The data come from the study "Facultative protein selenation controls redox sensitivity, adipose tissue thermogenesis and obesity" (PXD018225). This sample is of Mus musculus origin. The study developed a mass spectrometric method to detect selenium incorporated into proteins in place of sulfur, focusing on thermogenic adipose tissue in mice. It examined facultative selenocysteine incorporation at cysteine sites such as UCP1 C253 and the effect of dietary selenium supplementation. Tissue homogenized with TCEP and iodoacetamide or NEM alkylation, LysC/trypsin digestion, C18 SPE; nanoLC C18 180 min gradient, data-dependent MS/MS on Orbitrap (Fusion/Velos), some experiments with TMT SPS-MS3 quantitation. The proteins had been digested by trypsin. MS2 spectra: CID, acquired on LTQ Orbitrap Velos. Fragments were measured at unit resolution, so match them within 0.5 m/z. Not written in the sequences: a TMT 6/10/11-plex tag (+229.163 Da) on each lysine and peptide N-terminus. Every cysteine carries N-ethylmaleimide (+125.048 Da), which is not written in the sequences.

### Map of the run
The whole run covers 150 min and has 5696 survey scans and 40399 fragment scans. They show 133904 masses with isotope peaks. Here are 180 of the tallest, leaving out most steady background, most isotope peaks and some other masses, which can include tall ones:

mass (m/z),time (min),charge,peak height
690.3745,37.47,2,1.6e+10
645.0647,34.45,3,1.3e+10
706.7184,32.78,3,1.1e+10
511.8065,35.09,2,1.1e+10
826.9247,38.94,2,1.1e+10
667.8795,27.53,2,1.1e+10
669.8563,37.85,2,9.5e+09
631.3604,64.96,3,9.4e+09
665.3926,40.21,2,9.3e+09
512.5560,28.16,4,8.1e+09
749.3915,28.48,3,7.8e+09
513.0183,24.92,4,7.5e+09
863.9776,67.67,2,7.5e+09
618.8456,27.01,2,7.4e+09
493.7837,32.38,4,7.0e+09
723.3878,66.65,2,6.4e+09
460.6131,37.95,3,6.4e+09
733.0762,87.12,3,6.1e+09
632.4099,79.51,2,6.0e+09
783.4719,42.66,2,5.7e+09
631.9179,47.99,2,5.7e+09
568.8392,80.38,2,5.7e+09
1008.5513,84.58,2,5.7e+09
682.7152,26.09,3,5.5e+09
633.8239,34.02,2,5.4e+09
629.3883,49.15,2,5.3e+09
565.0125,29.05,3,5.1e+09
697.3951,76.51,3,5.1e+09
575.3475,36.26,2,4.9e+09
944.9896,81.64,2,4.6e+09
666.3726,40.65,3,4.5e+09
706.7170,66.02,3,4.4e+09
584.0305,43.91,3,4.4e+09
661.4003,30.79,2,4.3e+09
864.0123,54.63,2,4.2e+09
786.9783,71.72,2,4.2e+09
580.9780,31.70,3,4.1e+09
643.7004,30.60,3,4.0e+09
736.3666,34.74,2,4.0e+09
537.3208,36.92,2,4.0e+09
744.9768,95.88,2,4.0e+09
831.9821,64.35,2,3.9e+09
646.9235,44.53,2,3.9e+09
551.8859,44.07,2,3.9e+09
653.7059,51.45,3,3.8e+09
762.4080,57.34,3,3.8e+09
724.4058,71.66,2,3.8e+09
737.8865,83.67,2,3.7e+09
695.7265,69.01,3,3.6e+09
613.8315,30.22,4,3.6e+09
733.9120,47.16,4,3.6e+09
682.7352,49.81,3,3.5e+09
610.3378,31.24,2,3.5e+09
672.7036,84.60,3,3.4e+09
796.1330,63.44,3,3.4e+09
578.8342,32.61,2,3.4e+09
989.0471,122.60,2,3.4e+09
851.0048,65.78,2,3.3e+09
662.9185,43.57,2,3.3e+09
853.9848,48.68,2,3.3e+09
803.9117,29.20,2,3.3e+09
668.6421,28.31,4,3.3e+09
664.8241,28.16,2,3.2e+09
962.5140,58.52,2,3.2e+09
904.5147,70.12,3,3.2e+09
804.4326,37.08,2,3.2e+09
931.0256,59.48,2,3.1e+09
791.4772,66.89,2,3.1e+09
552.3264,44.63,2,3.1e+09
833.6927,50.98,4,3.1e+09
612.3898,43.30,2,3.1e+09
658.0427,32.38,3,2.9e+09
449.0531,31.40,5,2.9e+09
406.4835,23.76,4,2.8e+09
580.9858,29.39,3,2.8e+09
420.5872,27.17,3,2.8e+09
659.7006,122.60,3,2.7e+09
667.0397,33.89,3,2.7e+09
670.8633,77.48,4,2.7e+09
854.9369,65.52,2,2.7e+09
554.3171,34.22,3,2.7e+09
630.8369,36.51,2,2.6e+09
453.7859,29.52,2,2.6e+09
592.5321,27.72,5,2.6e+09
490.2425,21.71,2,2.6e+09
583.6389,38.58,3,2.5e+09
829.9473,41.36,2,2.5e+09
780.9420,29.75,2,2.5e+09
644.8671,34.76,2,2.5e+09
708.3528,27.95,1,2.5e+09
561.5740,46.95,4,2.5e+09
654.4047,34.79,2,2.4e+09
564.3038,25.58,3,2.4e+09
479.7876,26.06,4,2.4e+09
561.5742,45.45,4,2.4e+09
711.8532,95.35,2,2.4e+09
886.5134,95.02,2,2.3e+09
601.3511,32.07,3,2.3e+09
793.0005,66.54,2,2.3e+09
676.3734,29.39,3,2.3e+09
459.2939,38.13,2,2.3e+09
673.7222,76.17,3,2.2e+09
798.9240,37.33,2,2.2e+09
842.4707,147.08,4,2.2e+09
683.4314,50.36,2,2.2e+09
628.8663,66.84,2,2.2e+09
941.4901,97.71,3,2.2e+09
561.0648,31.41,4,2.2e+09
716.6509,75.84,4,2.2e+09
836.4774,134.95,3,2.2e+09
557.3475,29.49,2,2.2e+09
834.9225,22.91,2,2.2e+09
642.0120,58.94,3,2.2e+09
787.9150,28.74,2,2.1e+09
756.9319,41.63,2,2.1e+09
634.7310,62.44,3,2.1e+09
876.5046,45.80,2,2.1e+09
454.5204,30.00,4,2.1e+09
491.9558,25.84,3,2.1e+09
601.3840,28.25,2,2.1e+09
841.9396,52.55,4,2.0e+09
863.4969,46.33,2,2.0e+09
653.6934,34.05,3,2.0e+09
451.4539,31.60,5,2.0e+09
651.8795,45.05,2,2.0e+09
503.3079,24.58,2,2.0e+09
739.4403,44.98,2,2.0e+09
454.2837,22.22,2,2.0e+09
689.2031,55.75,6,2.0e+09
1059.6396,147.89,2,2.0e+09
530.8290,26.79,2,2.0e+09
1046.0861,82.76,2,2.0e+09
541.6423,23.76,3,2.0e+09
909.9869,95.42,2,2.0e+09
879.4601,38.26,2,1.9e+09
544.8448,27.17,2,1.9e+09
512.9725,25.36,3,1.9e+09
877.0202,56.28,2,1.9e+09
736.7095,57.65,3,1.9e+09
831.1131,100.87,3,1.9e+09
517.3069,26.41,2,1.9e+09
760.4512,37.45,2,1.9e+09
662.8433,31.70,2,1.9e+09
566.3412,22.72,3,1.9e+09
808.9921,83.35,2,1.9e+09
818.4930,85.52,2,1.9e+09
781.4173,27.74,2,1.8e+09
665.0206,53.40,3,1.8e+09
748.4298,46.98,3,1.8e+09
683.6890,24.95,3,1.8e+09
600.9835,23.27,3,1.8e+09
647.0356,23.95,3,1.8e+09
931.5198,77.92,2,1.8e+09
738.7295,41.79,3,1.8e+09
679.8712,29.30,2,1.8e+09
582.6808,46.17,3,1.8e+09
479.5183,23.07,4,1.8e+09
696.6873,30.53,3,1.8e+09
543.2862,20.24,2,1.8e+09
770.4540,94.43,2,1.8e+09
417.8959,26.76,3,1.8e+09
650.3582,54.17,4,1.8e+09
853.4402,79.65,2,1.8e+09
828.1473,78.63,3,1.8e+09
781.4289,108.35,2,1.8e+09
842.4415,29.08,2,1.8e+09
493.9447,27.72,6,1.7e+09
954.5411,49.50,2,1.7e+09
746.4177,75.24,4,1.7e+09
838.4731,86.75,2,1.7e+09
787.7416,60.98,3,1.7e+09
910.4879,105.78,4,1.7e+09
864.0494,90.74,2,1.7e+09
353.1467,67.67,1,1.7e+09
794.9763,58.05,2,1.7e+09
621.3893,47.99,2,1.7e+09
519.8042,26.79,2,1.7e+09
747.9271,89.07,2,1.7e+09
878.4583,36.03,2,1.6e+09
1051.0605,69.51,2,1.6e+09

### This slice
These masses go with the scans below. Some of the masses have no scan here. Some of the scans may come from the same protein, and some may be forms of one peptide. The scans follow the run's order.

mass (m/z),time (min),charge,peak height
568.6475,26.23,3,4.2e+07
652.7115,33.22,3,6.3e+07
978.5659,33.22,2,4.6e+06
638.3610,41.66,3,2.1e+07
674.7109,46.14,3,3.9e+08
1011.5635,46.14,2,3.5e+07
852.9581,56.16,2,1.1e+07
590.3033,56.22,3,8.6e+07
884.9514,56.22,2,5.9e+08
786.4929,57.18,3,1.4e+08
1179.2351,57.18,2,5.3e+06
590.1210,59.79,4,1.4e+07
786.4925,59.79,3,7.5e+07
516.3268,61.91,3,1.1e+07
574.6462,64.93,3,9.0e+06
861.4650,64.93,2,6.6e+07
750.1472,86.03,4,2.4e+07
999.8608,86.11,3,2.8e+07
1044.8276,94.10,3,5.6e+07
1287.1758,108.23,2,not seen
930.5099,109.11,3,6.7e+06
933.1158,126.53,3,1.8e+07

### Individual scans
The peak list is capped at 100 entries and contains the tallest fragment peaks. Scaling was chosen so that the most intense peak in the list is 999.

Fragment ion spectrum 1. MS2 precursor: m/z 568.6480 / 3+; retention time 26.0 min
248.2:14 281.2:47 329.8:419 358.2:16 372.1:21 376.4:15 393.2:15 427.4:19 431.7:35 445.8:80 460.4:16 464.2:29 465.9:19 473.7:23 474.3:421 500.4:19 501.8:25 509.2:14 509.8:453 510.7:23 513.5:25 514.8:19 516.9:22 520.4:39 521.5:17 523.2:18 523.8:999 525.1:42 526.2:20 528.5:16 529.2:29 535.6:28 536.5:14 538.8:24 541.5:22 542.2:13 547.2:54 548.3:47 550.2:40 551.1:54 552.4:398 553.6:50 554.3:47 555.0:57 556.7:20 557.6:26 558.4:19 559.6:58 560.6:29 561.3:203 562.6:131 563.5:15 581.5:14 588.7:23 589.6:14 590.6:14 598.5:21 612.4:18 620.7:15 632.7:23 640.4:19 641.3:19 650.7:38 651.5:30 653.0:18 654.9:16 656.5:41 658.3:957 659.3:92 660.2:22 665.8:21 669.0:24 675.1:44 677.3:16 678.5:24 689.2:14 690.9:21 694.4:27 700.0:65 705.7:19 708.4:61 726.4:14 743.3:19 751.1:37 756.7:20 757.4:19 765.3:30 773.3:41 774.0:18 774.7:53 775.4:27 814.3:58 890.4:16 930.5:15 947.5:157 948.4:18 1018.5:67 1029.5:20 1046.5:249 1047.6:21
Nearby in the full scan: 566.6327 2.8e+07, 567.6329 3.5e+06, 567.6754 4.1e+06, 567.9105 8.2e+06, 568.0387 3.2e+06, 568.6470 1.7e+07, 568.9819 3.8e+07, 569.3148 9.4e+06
ID: RGGVSGFGVPPASMR
Confidence in the match: high, 99%
Alternatives: none
Protein: Derlin-1 (Derl1, Q99J56)
Annotated peaks:
329.8: y6(2+)
445.8: b7(2+)
464.2: y4
474.3: b8(2+)
509.8: y10(2+)
523.8: b9(2+)
561.3: y5
562.6: parent-H2O(3+)
656.5: b12(2+)
658.3: y6
659.3: y6 isotope
700.0: b13(2+)
947.5: b8
948.4: b8 isotope
1018.5: y10
1046.5: b9
1047.6: b9 isotope

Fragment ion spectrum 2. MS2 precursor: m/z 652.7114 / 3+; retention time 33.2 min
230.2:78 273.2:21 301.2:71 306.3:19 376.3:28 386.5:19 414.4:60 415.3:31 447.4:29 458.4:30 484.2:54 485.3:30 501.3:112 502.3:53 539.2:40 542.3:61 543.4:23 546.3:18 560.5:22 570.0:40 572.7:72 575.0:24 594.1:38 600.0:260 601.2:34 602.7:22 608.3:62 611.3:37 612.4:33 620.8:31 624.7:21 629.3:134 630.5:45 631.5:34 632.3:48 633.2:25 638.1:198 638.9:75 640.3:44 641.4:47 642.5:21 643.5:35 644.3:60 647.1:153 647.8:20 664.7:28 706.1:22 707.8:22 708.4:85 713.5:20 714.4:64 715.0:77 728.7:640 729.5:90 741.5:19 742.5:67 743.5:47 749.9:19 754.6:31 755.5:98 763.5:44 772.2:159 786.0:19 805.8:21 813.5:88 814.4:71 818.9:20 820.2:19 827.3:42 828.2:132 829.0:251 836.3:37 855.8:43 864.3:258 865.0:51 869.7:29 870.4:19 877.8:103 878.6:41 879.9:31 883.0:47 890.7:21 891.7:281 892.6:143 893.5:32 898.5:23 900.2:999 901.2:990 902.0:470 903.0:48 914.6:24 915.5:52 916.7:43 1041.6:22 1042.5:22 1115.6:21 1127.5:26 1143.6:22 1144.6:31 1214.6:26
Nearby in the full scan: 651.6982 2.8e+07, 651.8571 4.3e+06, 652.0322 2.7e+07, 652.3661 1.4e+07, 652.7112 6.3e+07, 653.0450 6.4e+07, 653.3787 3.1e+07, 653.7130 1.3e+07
ID: ALQSLACGKPTQR
Confidence in the match: high, 99%
Alternatives: none
Protein: Cullin-3 (Cul3, Q9JLV5)
Annotated peaks:
273.2: a1
301.2: b1
414.4: b2
458.4: y6(2+)
501.3: y4
542.3: b3
543.4: b3 isotope
629.3: b4
630.5: b4 isotope
647.1: parent-H2O(3+)
728.7: b9(2+)
742.5: b5
772.2: y11(2+)
813.5: b6
891.7: b12(2+)
915.5: y6
1041.6: b7
1143.6: y7
1214.6: y8

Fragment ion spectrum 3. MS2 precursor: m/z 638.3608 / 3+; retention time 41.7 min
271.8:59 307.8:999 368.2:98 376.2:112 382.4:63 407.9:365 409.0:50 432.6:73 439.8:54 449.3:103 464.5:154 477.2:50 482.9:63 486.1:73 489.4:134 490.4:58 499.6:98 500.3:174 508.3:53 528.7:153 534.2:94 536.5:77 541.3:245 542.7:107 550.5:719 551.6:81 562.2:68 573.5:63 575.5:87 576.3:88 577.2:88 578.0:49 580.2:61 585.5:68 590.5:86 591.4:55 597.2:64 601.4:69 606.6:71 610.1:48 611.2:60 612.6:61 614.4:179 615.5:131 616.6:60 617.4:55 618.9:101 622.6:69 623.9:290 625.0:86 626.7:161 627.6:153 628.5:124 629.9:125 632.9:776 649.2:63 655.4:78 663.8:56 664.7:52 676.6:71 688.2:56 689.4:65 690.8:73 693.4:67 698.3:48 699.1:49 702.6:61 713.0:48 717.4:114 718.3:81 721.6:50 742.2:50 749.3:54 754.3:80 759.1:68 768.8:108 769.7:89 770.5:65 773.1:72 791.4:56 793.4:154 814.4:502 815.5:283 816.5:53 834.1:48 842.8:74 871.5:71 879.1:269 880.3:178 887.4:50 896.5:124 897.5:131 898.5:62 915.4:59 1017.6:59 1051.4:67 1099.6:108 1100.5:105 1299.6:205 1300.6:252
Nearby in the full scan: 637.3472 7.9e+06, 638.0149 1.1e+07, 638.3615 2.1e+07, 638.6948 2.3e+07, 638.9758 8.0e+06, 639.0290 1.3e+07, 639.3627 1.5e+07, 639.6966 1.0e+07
ID: RLDPSEATPCIK
Confidence in the match: high, 99%
Alternatives: none
Protein: Isoform Short of Transcription factor COE3 (Ebf3, O08791-2) (or a close relative)
Annotated peaks:
307.8: b3(2+)
376.2: y1
407.9: y4(2+)
464.5: b6(2+)
489.4: y2
490.4: y2 isotope
499.6: b7(2+) or b2
541.3: b8-H2O(2+)
550.5: b8(2+)
614.4: b3
693.4: b4-H2O
713.0: b10(2+)
717.4: y3
814.4: y4
815.5: y4 isotope
897.5: y5-H2O
1099.6: b8
1299.6: y9

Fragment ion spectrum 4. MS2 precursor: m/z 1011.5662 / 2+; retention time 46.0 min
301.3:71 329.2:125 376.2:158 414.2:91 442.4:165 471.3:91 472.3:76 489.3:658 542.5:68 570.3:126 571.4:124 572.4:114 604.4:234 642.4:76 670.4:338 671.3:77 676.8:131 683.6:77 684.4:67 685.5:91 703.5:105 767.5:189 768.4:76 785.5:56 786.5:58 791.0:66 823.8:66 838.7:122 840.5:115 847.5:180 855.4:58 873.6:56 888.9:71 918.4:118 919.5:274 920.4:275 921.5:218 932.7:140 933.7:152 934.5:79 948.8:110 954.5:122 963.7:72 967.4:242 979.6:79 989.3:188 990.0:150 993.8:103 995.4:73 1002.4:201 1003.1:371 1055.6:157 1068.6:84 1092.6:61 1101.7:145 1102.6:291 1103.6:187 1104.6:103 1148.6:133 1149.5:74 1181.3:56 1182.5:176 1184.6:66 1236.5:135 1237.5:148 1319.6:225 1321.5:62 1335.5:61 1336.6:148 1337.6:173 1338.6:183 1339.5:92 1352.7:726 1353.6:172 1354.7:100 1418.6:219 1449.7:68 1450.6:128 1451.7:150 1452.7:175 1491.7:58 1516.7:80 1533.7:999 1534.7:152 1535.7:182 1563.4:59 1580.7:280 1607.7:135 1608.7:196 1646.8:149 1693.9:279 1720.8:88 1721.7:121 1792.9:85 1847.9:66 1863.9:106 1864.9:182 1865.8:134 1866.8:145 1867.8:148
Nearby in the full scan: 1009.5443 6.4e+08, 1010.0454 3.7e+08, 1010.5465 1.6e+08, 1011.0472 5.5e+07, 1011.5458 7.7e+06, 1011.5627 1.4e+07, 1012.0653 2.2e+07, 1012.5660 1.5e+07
ID: VLCPAETNHVDIK
Confidence in the match: high, 99%
Alternatives: none
Protein: von Willebrand factor A domain-containing protein 8 (Vwa8, Q8CC88)
Annotated peaks:
301.3: a1
329.2: b1
376.2: y1
414.2: a2
471.3: y2-H2O
489.3: y2
604.4: y3
642.4: a3
670.4: b3
671.3: b3 isotope
676.8: y10(2+)
767.5: b4 or b11(2+)
791.0: y11(2+)
840.5: y5
847.5: y12(2+)
954.5: y6
967.4: b6
1002.4: parent-H2O(2+)
1055.6: y7
1068.6: b7
1182.5: b8
1184.6: y8
1319.6: b9
1352.7: y10
1353.6: y10 isotope
1418.6: b10
1516.7: b11-NH3
1533.7: b11
1534.7: b11 isotope
1580.7: y11
1646.8: b12
1693.9: y12

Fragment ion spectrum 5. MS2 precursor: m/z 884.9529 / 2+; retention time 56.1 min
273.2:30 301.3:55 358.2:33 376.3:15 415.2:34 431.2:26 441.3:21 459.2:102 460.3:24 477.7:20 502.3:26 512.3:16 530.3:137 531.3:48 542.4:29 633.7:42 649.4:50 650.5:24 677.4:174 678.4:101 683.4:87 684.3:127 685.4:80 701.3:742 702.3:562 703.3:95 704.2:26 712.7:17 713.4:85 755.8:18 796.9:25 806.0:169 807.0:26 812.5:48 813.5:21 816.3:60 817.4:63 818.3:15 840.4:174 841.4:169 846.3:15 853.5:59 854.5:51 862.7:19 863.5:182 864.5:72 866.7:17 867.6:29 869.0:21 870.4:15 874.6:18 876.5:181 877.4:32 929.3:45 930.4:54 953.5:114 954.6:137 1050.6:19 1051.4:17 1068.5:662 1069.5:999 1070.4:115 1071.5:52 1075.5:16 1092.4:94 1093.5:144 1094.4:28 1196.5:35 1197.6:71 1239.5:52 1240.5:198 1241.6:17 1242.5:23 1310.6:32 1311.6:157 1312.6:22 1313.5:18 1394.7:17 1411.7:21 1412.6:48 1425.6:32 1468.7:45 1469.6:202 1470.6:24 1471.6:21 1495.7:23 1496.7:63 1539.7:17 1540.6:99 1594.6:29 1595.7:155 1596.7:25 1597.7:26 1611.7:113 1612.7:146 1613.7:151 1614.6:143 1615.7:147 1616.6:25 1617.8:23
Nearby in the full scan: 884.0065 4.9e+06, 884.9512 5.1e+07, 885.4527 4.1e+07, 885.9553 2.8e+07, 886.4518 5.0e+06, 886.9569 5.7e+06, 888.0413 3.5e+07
ID: AGTAFYIDQCAVR
Confidence in the match: high, 99%
Alternatives: none
Protein: von Willebrand factor A domain-containing protein 8 (Vwa8, Q8CC88)
Annotated peaks:
273.2: a1
301.3: b1
358.2: b2
431.2: a3
441.3: b3-H2O
459.2: b3
460.3: b3 isotope
502.3: a4
512.3: b4-H2O
530.3: b4
531.3: b4 isotope
649.4: a5
677.4: b5
678.4: b5 isotope
683.4: y5-H2O
684.3: y5-NH3
701.3: y5
816.3: y6
840.4: b6
929.3: y7
953.5: b7
1050.6: b8-H2O
1068.5: b8
1092.4: y8
1196.5: b9
1239.5: y9
1310.6: y10
1411.7: y11
1468.7: y12
1495.7: b11
1594.6: b12

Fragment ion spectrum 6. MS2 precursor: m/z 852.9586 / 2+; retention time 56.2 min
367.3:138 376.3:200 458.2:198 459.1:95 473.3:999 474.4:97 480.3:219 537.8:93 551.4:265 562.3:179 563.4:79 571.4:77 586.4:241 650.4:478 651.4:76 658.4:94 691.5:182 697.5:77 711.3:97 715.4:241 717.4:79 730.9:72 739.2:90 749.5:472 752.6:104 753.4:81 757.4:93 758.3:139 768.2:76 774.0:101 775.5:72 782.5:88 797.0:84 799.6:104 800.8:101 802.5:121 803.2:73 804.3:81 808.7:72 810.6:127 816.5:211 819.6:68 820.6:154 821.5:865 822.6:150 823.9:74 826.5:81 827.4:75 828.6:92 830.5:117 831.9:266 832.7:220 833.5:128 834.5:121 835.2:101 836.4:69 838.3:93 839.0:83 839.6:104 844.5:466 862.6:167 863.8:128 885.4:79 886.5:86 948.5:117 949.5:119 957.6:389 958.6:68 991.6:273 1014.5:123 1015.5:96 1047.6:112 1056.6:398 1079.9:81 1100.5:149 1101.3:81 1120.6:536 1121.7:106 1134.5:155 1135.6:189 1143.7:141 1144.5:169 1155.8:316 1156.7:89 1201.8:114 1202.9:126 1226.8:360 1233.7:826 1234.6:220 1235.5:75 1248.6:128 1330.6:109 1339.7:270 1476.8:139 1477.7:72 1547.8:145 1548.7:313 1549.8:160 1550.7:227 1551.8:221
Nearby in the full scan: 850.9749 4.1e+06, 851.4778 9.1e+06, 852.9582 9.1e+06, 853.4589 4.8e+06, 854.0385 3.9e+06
ID: CISVQEEWK
Confidence in the match: fairly high, 90%
Alternatives: none
Protein: Tetratricopeptide repeat protein 39B (Ttc39b, Q8BYY4)
Annotated peaks:
376.3: y1
458.2: b1
562.3: y2
563.4: y2 isotope
571.4: b2
658.4: b3
691.5: y3
757.4: b4
820.6: y4
885.4: b5
948.5: y5
1014.5: b6
1015.5: b6 isotope
1047.6: y6
1134.5: y7
1143.7: b7

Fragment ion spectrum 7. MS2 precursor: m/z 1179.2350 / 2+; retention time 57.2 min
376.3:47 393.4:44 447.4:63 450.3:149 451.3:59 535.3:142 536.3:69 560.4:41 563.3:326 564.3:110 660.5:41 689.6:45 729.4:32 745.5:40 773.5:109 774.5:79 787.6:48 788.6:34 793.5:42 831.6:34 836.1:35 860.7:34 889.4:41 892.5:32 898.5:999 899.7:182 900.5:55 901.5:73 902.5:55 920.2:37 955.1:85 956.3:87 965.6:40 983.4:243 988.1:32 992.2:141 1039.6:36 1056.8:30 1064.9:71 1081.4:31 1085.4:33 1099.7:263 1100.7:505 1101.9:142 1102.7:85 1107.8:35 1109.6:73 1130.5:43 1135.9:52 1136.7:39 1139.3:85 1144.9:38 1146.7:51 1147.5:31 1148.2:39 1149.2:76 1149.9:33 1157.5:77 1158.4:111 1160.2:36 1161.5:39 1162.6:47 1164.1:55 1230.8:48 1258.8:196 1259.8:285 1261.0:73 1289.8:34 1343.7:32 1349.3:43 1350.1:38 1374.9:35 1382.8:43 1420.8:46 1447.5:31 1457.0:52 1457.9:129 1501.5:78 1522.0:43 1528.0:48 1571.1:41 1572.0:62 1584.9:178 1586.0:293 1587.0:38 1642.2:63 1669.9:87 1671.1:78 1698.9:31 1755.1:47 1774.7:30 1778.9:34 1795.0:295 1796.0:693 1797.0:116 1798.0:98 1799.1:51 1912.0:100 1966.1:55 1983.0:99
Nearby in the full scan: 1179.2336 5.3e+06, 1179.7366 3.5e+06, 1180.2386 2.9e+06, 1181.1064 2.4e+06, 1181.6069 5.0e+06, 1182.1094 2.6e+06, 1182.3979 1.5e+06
ID: YGIPIGAKPTNVQLAK
Confidence in the match: high, 99%
Alternatives: none
Protein: von Willebrand factor A domain-containing protein 8 (Vwa8, Q8CC88)
Annotated peaks:
376.3: y1
393.4: b1
447.4: y2
450.3: b2
451.3: b2 isotope
535.3: a3
560.4: y3
563.3: b3
564.3: b3 isotope
660.5: b4
745.5: a5
773.5: b5
787.6: y5
898.5: y13(2+)
955.1: y14(2+)
956.3: b14(2+)
983.4: y15(2+)
1099.7: y8
1230.8: a8
1258.8: b8
1528.0: y10
1571.1: b11
1584.9: y11
1669.9: b12
1795.0: y13

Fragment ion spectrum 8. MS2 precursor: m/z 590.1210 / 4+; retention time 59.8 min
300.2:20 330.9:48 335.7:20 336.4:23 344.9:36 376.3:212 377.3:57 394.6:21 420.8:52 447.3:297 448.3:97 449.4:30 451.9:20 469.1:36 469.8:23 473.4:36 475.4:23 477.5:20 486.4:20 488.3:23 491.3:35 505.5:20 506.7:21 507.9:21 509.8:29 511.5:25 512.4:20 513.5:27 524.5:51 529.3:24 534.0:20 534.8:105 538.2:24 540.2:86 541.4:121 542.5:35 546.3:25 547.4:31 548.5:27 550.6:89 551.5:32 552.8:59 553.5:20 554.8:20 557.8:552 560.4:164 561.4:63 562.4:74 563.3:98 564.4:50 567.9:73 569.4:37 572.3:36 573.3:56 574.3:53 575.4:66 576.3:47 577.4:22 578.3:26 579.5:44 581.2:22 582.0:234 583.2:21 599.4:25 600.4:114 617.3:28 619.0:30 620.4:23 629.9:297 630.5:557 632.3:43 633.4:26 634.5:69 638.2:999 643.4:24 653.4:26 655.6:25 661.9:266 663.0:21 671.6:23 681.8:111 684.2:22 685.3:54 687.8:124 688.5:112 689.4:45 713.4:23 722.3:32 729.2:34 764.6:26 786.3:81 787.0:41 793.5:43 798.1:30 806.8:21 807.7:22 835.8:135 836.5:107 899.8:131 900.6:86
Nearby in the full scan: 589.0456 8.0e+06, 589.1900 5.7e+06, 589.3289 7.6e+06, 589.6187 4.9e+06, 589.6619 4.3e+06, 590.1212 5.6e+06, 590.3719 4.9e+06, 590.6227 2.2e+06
The same neutral mass as scan 7, at another charge, but 3 min later. Recurring here: scan 7's b3, y1, y2 and y3.
ID: YGIPIGAKPTNVQLAK
Confidence in the match: high, 99%
Alternatives: none
Protein: von Willebrand factor A domain-containing protein 8 (Vwa8, Q8CC88)
Annotated peaks:
376.3: y1
377.3: y1 isotope
447.3: y2
448.3: y2 isotope
541.4: y8-H2O(2+)
550.6: y8(2+)
560.4: y3
561.4: y3 isotope
563.3: b3
629.9: b8(2+)
688.5: y4
689.4: y4 isotope
786.3: b11(2+)
835.8: b12(2+)
899.8: b13(2+)

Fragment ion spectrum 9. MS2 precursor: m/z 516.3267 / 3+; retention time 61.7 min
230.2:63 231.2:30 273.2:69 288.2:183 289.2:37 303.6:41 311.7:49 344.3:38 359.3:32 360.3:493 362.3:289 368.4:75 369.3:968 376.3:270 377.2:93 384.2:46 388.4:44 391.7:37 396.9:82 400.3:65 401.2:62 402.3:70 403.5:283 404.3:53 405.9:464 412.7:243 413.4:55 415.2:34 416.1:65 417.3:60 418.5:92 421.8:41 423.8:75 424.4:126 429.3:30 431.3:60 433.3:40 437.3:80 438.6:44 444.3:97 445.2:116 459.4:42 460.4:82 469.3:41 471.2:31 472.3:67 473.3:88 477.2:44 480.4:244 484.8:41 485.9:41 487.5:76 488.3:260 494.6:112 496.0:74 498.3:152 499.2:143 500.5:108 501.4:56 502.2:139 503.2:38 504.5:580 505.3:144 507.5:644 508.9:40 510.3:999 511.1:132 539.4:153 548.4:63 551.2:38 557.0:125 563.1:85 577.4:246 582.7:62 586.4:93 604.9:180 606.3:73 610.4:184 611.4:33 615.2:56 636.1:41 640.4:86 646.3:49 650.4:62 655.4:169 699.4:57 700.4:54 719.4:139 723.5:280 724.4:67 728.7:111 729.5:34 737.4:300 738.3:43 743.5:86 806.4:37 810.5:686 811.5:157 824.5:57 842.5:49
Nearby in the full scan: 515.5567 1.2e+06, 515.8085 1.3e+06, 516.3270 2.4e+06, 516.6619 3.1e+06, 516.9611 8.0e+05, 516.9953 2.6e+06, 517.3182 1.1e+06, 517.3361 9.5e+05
ID: IPAVLSPTYK
Confidence in the match: high, 99%
Alternatives: none
Protein: GRAM domain containing 1B (Gramd1b, A0A5F8MQ15)
Annotated peaks:
362.3: b5(2+)
369.3: y4(2+)
376.3: y1
377.2: y1 isotope
396.9: b6-H2O(2+)
405.9: b6(2+)
412.7: y5(2+)
445.2: b7-H2O(2+)
469.3: y6(2+)
504.5: b8(2+)
510.3: parent-H2O(3+)
539.4: y2
577.4: b9-H2O(2+)
586.4: b9(2+)
610.4: b4
611.4: b4 isotope
640.4: y3
719.4: y4-H2O
723.5: b5
724.4: b5 isotope
737.4: y4
738.3: y4 isotope
810.5: b6
811.5: b6 isotope
824.5: y5

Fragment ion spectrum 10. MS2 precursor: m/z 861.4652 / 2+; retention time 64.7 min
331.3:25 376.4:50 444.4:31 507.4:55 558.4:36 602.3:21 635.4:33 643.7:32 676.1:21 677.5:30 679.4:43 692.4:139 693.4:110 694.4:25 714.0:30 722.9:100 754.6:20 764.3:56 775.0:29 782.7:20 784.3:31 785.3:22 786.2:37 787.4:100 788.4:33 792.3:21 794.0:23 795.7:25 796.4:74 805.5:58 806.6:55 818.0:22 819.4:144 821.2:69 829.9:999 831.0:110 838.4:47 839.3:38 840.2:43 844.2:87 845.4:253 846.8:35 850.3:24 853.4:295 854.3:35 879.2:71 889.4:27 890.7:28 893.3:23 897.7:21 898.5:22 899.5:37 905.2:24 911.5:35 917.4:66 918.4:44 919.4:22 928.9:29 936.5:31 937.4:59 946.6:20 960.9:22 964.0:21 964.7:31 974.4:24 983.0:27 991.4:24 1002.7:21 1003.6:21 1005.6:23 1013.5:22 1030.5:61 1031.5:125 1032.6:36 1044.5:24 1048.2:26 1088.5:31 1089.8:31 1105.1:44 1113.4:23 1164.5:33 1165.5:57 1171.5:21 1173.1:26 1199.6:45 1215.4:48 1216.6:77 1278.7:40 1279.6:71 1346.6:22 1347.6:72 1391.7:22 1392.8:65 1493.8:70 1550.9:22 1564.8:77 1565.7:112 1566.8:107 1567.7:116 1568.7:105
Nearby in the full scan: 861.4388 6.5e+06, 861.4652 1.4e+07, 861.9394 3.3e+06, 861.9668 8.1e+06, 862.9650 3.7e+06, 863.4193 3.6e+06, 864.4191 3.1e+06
ID: TLNCMIGQMK
Confidence in the match: fairly high, 90%
Alternatives: none
Protein: Exocyst complex component 5 (Exoc5, Q3TPX4)
Annotated peaks:
331.3: b1
376.4: y1
444.4: b2
507.4: y2
558.4: b3
635.4: y3
692.4: y4
805.5: y5
853.4: parent-NH3(2+)
899.5: b5-H2O
917.4: b5
918.4: b5 isotope
936.5: y6
1013.5: b6-NH3
1030.5: b6
1278.7: y8
1346.6: b9
1391.7: y9

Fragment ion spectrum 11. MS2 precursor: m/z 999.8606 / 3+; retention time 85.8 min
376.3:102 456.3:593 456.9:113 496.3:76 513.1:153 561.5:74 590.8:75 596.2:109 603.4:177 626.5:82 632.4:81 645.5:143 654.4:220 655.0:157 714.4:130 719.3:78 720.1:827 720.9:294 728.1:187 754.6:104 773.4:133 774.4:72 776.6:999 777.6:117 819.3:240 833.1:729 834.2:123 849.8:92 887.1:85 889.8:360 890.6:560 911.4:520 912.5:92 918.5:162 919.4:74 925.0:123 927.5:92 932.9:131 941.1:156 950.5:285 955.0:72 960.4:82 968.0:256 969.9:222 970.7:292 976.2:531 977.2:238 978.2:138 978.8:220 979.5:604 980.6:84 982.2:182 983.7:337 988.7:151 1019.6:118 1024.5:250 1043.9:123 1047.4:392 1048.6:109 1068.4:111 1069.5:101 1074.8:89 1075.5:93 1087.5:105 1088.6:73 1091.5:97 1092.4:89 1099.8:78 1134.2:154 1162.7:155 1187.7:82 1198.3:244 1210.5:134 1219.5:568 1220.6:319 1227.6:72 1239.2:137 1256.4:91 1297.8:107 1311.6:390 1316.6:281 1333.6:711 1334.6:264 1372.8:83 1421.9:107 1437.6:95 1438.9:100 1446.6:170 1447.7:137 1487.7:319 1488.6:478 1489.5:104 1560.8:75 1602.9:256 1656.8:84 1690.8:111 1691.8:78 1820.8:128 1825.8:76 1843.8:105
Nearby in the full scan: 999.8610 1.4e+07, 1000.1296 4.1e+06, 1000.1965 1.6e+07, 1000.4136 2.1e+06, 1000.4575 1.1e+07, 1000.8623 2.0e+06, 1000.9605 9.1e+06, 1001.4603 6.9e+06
ID: GRPNAADLPSVMLLNGDCSENLK
Confidence in the match: high, 99%
Alternatives: none
Protein: Clustered mitochondria protein homolog (Cluh, A0A0R4J140)
Annotated peaks:
376.3: y1
456.3: b7(2+)
561.5: b9(2+)
603.4: y3
645.5: b11-H2O(2+)
654.4: b4
714.4: y4-H2O
720.1: b12(2+)
776.6: b13(2+)
819.3: y5
833.1: b14(2+)
889.8: b15(2+)
911.4: b7
912.5: b7 isotope
918.5: b16(2+)
976.2: b17(2+)
1024.5: b8
1043.9: y16(2+)
1047.4: y6
1048.6: y6 isotope
1198.3: b20(2+)
1219.5: y8
1220.6: y8 isotope
1311.6: b22(2+)
1333.6: y9
1334.6: y9 isotope
1446.6: y10
1447.7: y10 isotope
1690.8: y12
1691.8: y12 isotope

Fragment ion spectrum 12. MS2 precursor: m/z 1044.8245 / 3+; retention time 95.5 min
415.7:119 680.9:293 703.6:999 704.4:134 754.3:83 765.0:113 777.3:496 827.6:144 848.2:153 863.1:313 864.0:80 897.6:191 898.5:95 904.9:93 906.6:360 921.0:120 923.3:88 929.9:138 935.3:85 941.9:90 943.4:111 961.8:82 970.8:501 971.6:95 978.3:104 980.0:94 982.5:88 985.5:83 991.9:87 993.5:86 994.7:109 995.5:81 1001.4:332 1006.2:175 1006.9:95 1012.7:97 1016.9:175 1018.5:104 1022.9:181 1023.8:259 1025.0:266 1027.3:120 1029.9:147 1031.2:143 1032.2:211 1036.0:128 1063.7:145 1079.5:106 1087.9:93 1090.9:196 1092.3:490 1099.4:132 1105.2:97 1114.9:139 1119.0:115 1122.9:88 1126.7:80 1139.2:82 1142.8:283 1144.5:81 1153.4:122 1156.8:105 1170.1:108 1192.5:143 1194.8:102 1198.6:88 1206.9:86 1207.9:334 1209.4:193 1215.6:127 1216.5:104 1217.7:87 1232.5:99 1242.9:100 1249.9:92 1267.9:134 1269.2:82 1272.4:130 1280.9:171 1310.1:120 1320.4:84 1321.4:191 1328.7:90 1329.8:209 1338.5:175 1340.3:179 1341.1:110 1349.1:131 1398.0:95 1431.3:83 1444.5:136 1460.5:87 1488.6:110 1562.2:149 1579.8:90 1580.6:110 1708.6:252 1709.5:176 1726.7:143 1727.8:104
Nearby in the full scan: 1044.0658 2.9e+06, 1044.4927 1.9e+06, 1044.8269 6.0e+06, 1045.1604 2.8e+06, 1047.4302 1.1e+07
ID: not identified

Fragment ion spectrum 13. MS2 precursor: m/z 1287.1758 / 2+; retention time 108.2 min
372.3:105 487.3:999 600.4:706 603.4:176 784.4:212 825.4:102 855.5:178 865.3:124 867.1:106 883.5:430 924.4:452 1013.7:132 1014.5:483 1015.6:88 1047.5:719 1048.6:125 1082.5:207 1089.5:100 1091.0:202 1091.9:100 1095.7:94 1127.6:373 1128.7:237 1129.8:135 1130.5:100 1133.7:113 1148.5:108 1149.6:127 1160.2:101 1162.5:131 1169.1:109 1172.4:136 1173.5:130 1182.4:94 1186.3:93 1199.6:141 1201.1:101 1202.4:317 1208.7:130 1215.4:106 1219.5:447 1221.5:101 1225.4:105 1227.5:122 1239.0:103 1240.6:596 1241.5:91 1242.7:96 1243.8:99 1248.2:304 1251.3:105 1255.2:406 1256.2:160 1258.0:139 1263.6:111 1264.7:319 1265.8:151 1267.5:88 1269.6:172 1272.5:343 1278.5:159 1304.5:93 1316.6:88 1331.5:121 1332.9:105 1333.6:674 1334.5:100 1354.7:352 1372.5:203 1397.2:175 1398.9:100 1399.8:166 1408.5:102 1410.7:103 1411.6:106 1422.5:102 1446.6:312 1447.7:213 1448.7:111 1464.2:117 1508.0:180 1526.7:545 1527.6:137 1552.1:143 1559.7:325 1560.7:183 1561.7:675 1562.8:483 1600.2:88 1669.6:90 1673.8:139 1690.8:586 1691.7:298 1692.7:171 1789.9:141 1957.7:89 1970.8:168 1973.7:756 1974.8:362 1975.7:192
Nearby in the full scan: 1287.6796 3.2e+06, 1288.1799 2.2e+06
Relative to scan 11, this peptide measures about 424.22 Da lighter. Shared peaks include that scan's y3, y6, y8, y9, y10 and y12. Shifted by that mass: scan 11's b7 to 487.3 (b3 here), b8 to 600.4 (b4 here).
ID: AADLPSVMLLNGDCSENLK
Confidence in the match: high, 99%
Alternatives: none
Protein: Clustered mitochondria protein homolog (Cluh, A0A0R4J140)
Annotated peaks:
372.3: b2
487.3: b3
600.4: b4
603.4: y3
784.4: b6
855.5: a7
883.5: b7
1014.5: b8
1015.6: b8 isotope
1047.5: y6
1048.6: y6 isotope
1127.6: b9
1128.7: b9 isotope
1162.5: y7
1219.5: y8
1240.6: b10
1241.5: b10 isotope
1316.6: y9-NH3
1333.6: y9
1334.5: y9 isotope
1354.7: b11
1411.6: b12
1446.6: y10
1447.7: y10 isotope
1526.7: b13
1527.6: b13 isotope
1559.7: y11
1560.7: y11 isotope
1673.8: y12-NH3
1690.8: y12
1691.7: y12 isotope
1789.9: y13
1970.8: b16
1973.7: y15
1974.8: y15 isotope

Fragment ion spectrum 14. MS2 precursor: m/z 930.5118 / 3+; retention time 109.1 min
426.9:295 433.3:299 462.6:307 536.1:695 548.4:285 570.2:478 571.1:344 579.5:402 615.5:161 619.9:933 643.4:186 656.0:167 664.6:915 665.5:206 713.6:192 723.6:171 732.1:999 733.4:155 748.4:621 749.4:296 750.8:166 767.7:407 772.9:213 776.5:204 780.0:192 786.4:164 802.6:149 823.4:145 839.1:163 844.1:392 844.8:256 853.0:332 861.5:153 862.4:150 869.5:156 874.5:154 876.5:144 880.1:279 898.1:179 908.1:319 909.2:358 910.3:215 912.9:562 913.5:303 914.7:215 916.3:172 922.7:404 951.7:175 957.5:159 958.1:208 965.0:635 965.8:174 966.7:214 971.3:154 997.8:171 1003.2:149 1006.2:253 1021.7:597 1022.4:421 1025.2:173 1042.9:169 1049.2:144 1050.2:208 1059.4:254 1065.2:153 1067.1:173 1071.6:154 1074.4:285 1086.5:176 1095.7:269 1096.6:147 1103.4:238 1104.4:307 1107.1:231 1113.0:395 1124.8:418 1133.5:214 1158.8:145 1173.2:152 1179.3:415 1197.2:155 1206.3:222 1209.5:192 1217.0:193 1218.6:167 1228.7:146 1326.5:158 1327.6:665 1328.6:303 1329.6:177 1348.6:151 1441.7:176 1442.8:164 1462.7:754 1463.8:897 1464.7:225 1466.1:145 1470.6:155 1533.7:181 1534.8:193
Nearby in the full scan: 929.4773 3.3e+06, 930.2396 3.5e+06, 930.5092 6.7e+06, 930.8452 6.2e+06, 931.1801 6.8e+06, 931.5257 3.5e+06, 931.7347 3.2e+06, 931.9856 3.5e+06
ID: IQIMHAFSVAPFDQNLSIDGK
Confidence in the match: high, 99%
Alternatives: none
Protein: Ubiquitin carboxyl-terminal hydrolase 48 (Usp48, Q3V0C5)
Annotated peaks:
426.9: b5(2+)
433.3: y2
462.6: b6(2+)
536.1: b7(2+)
548.4: y3
579.5: b8(2+)
643.4: y4-H2O
664.6: b10(2+)
732.1: y11(2+)
748.4: y5
749.4: y5 isotope
767.7: y12(2+)
786.4: b12(2+)
844.1: b13(2+)
861.5: y6
908.1: b14(2+)
957.5: y7-H2O
965.0: b15(2+)
1021.7: b16(2+)
1065.2: b17(2+)
1103.4: y8 or y18(2+)
1179.3: b19(2+)
1218.6: y9
1327.6: b10
1328.6: b10 isotope
1462.7: y11
1533.7: y12
1534.8: y12 isotope

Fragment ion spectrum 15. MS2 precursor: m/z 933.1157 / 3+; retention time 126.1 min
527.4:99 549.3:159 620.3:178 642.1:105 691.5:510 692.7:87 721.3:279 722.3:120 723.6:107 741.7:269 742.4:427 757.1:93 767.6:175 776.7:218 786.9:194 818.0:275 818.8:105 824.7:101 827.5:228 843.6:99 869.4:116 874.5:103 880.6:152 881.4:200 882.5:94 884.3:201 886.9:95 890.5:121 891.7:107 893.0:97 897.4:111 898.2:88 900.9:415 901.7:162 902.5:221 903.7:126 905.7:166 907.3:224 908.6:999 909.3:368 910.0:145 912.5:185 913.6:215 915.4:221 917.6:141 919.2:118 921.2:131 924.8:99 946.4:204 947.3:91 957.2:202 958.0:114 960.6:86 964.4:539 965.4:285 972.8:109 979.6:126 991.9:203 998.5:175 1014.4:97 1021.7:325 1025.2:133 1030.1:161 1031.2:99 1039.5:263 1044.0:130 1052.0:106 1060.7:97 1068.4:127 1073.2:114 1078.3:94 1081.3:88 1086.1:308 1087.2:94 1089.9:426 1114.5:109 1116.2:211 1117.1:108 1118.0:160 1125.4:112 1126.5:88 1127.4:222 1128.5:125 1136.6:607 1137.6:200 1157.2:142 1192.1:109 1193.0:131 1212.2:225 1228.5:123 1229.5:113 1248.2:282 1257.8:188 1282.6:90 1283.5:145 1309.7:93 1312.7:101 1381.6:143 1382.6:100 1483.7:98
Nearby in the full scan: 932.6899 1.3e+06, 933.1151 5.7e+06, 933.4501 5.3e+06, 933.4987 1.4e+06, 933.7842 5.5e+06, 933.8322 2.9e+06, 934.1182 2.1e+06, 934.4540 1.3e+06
ID: LVSSPCCIVTSTYGWTANMER
Confidence in the match: fairly high, 90%
Alternatives: none
Protein: Heat shock protein HSP 90-beta (Hsp90ab1, P11499)
Annotated peaks:
549.3: y4
620.3: y5
691.5: b9(2+)
721.3: y6
722.3: y6 isotope
742.4: b10(2+)
907.3: y7
908.6: b13-H2O(2+)
917.6: b13(2+)
964.4: y8
965.4: y8 isotope
1089.9: b16(2+)
1127.4: y9
1128.5: y9 isotope
1228.5: y10
1229.5: y10 isotope
1282.6: b8
1381.6: b9
1382.6: b9 isotope

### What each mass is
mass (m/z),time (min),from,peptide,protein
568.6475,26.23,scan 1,RGGVSGFGVPPASMR,Derl1
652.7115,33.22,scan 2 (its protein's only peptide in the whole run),ALQSLACGKPTQR,Cul3 (rests on one peptide)
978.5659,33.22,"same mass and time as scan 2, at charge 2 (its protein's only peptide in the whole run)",ALQSLACGKPTQR,Cul3 (rests on one peptide)
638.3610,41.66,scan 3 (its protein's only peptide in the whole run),RLDPSEATPCIK,Ebf3 (or a close relative) (rests on one peptide)
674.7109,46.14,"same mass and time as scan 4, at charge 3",VLCPAETNHVDIK,Vwa8
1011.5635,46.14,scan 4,VLCPAETNHVDIK,Vwa8
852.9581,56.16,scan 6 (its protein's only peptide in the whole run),CISVQEEWK,Ttc39b (rests on one peptide)
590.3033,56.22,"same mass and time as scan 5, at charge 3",AGTAFYIDQCAVR,Vwa8
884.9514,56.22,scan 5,AGTAFYIDQCAVR,Vwa8
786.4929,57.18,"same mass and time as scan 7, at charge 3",YGIPIGAKPTNVQLAK,Vwa8
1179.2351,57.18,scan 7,YGIPIGAKPTNVQLAK,Vwa8
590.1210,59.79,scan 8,YGIPIGAKPTNVQLAK,Vwa8
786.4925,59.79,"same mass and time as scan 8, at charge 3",YGIPIGAKPTNVQLAK,Vwa8
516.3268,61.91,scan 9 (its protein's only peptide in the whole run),IPAVLSPTYK,Gramd1b (rests on one peptide)
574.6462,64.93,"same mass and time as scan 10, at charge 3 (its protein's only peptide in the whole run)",TLNCMIGQMK,Exoc5 (rests on one peptide)
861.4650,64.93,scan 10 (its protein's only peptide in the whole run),TLNCMIGQMK,Exoc5 (rests on one peptide)
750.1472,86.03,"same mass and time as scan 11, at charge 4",GRPNAADLPSVMLLNGDCSENLK,Cluh
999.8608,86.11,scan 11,GRPNAADLPSVMLLNGDCSENLK,Cluh
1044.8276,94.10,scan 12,unknown,-
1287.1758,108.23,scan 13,AADLPSVMLLNGDCSENLK,Cluh
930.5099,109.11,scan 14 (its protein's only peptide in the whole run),IQIMHAFSVAPFDQNLSIDGK,Usp48 (rests on one peptide)
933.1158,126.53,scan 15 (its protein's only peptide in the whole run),LVSSPCCIVTSTYGWTANMER,Hsp90ab1 (rests on one peptide)

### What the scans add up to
- Scans 4, 5, 7 and 8: 3 peptides of von Willebrand factor A domain-containing protein 8 (Vwa8, Q8CC88). These scans cover residues 152-164, 1022-1037 and 1062-1074 of its 1905 residues.
- Scans 11 and 13: 2 peptides of Clustered mitochondria protein homolog (Cluh, A0A0R4J140). These scans cover residues 28-50 of its 1353 residues.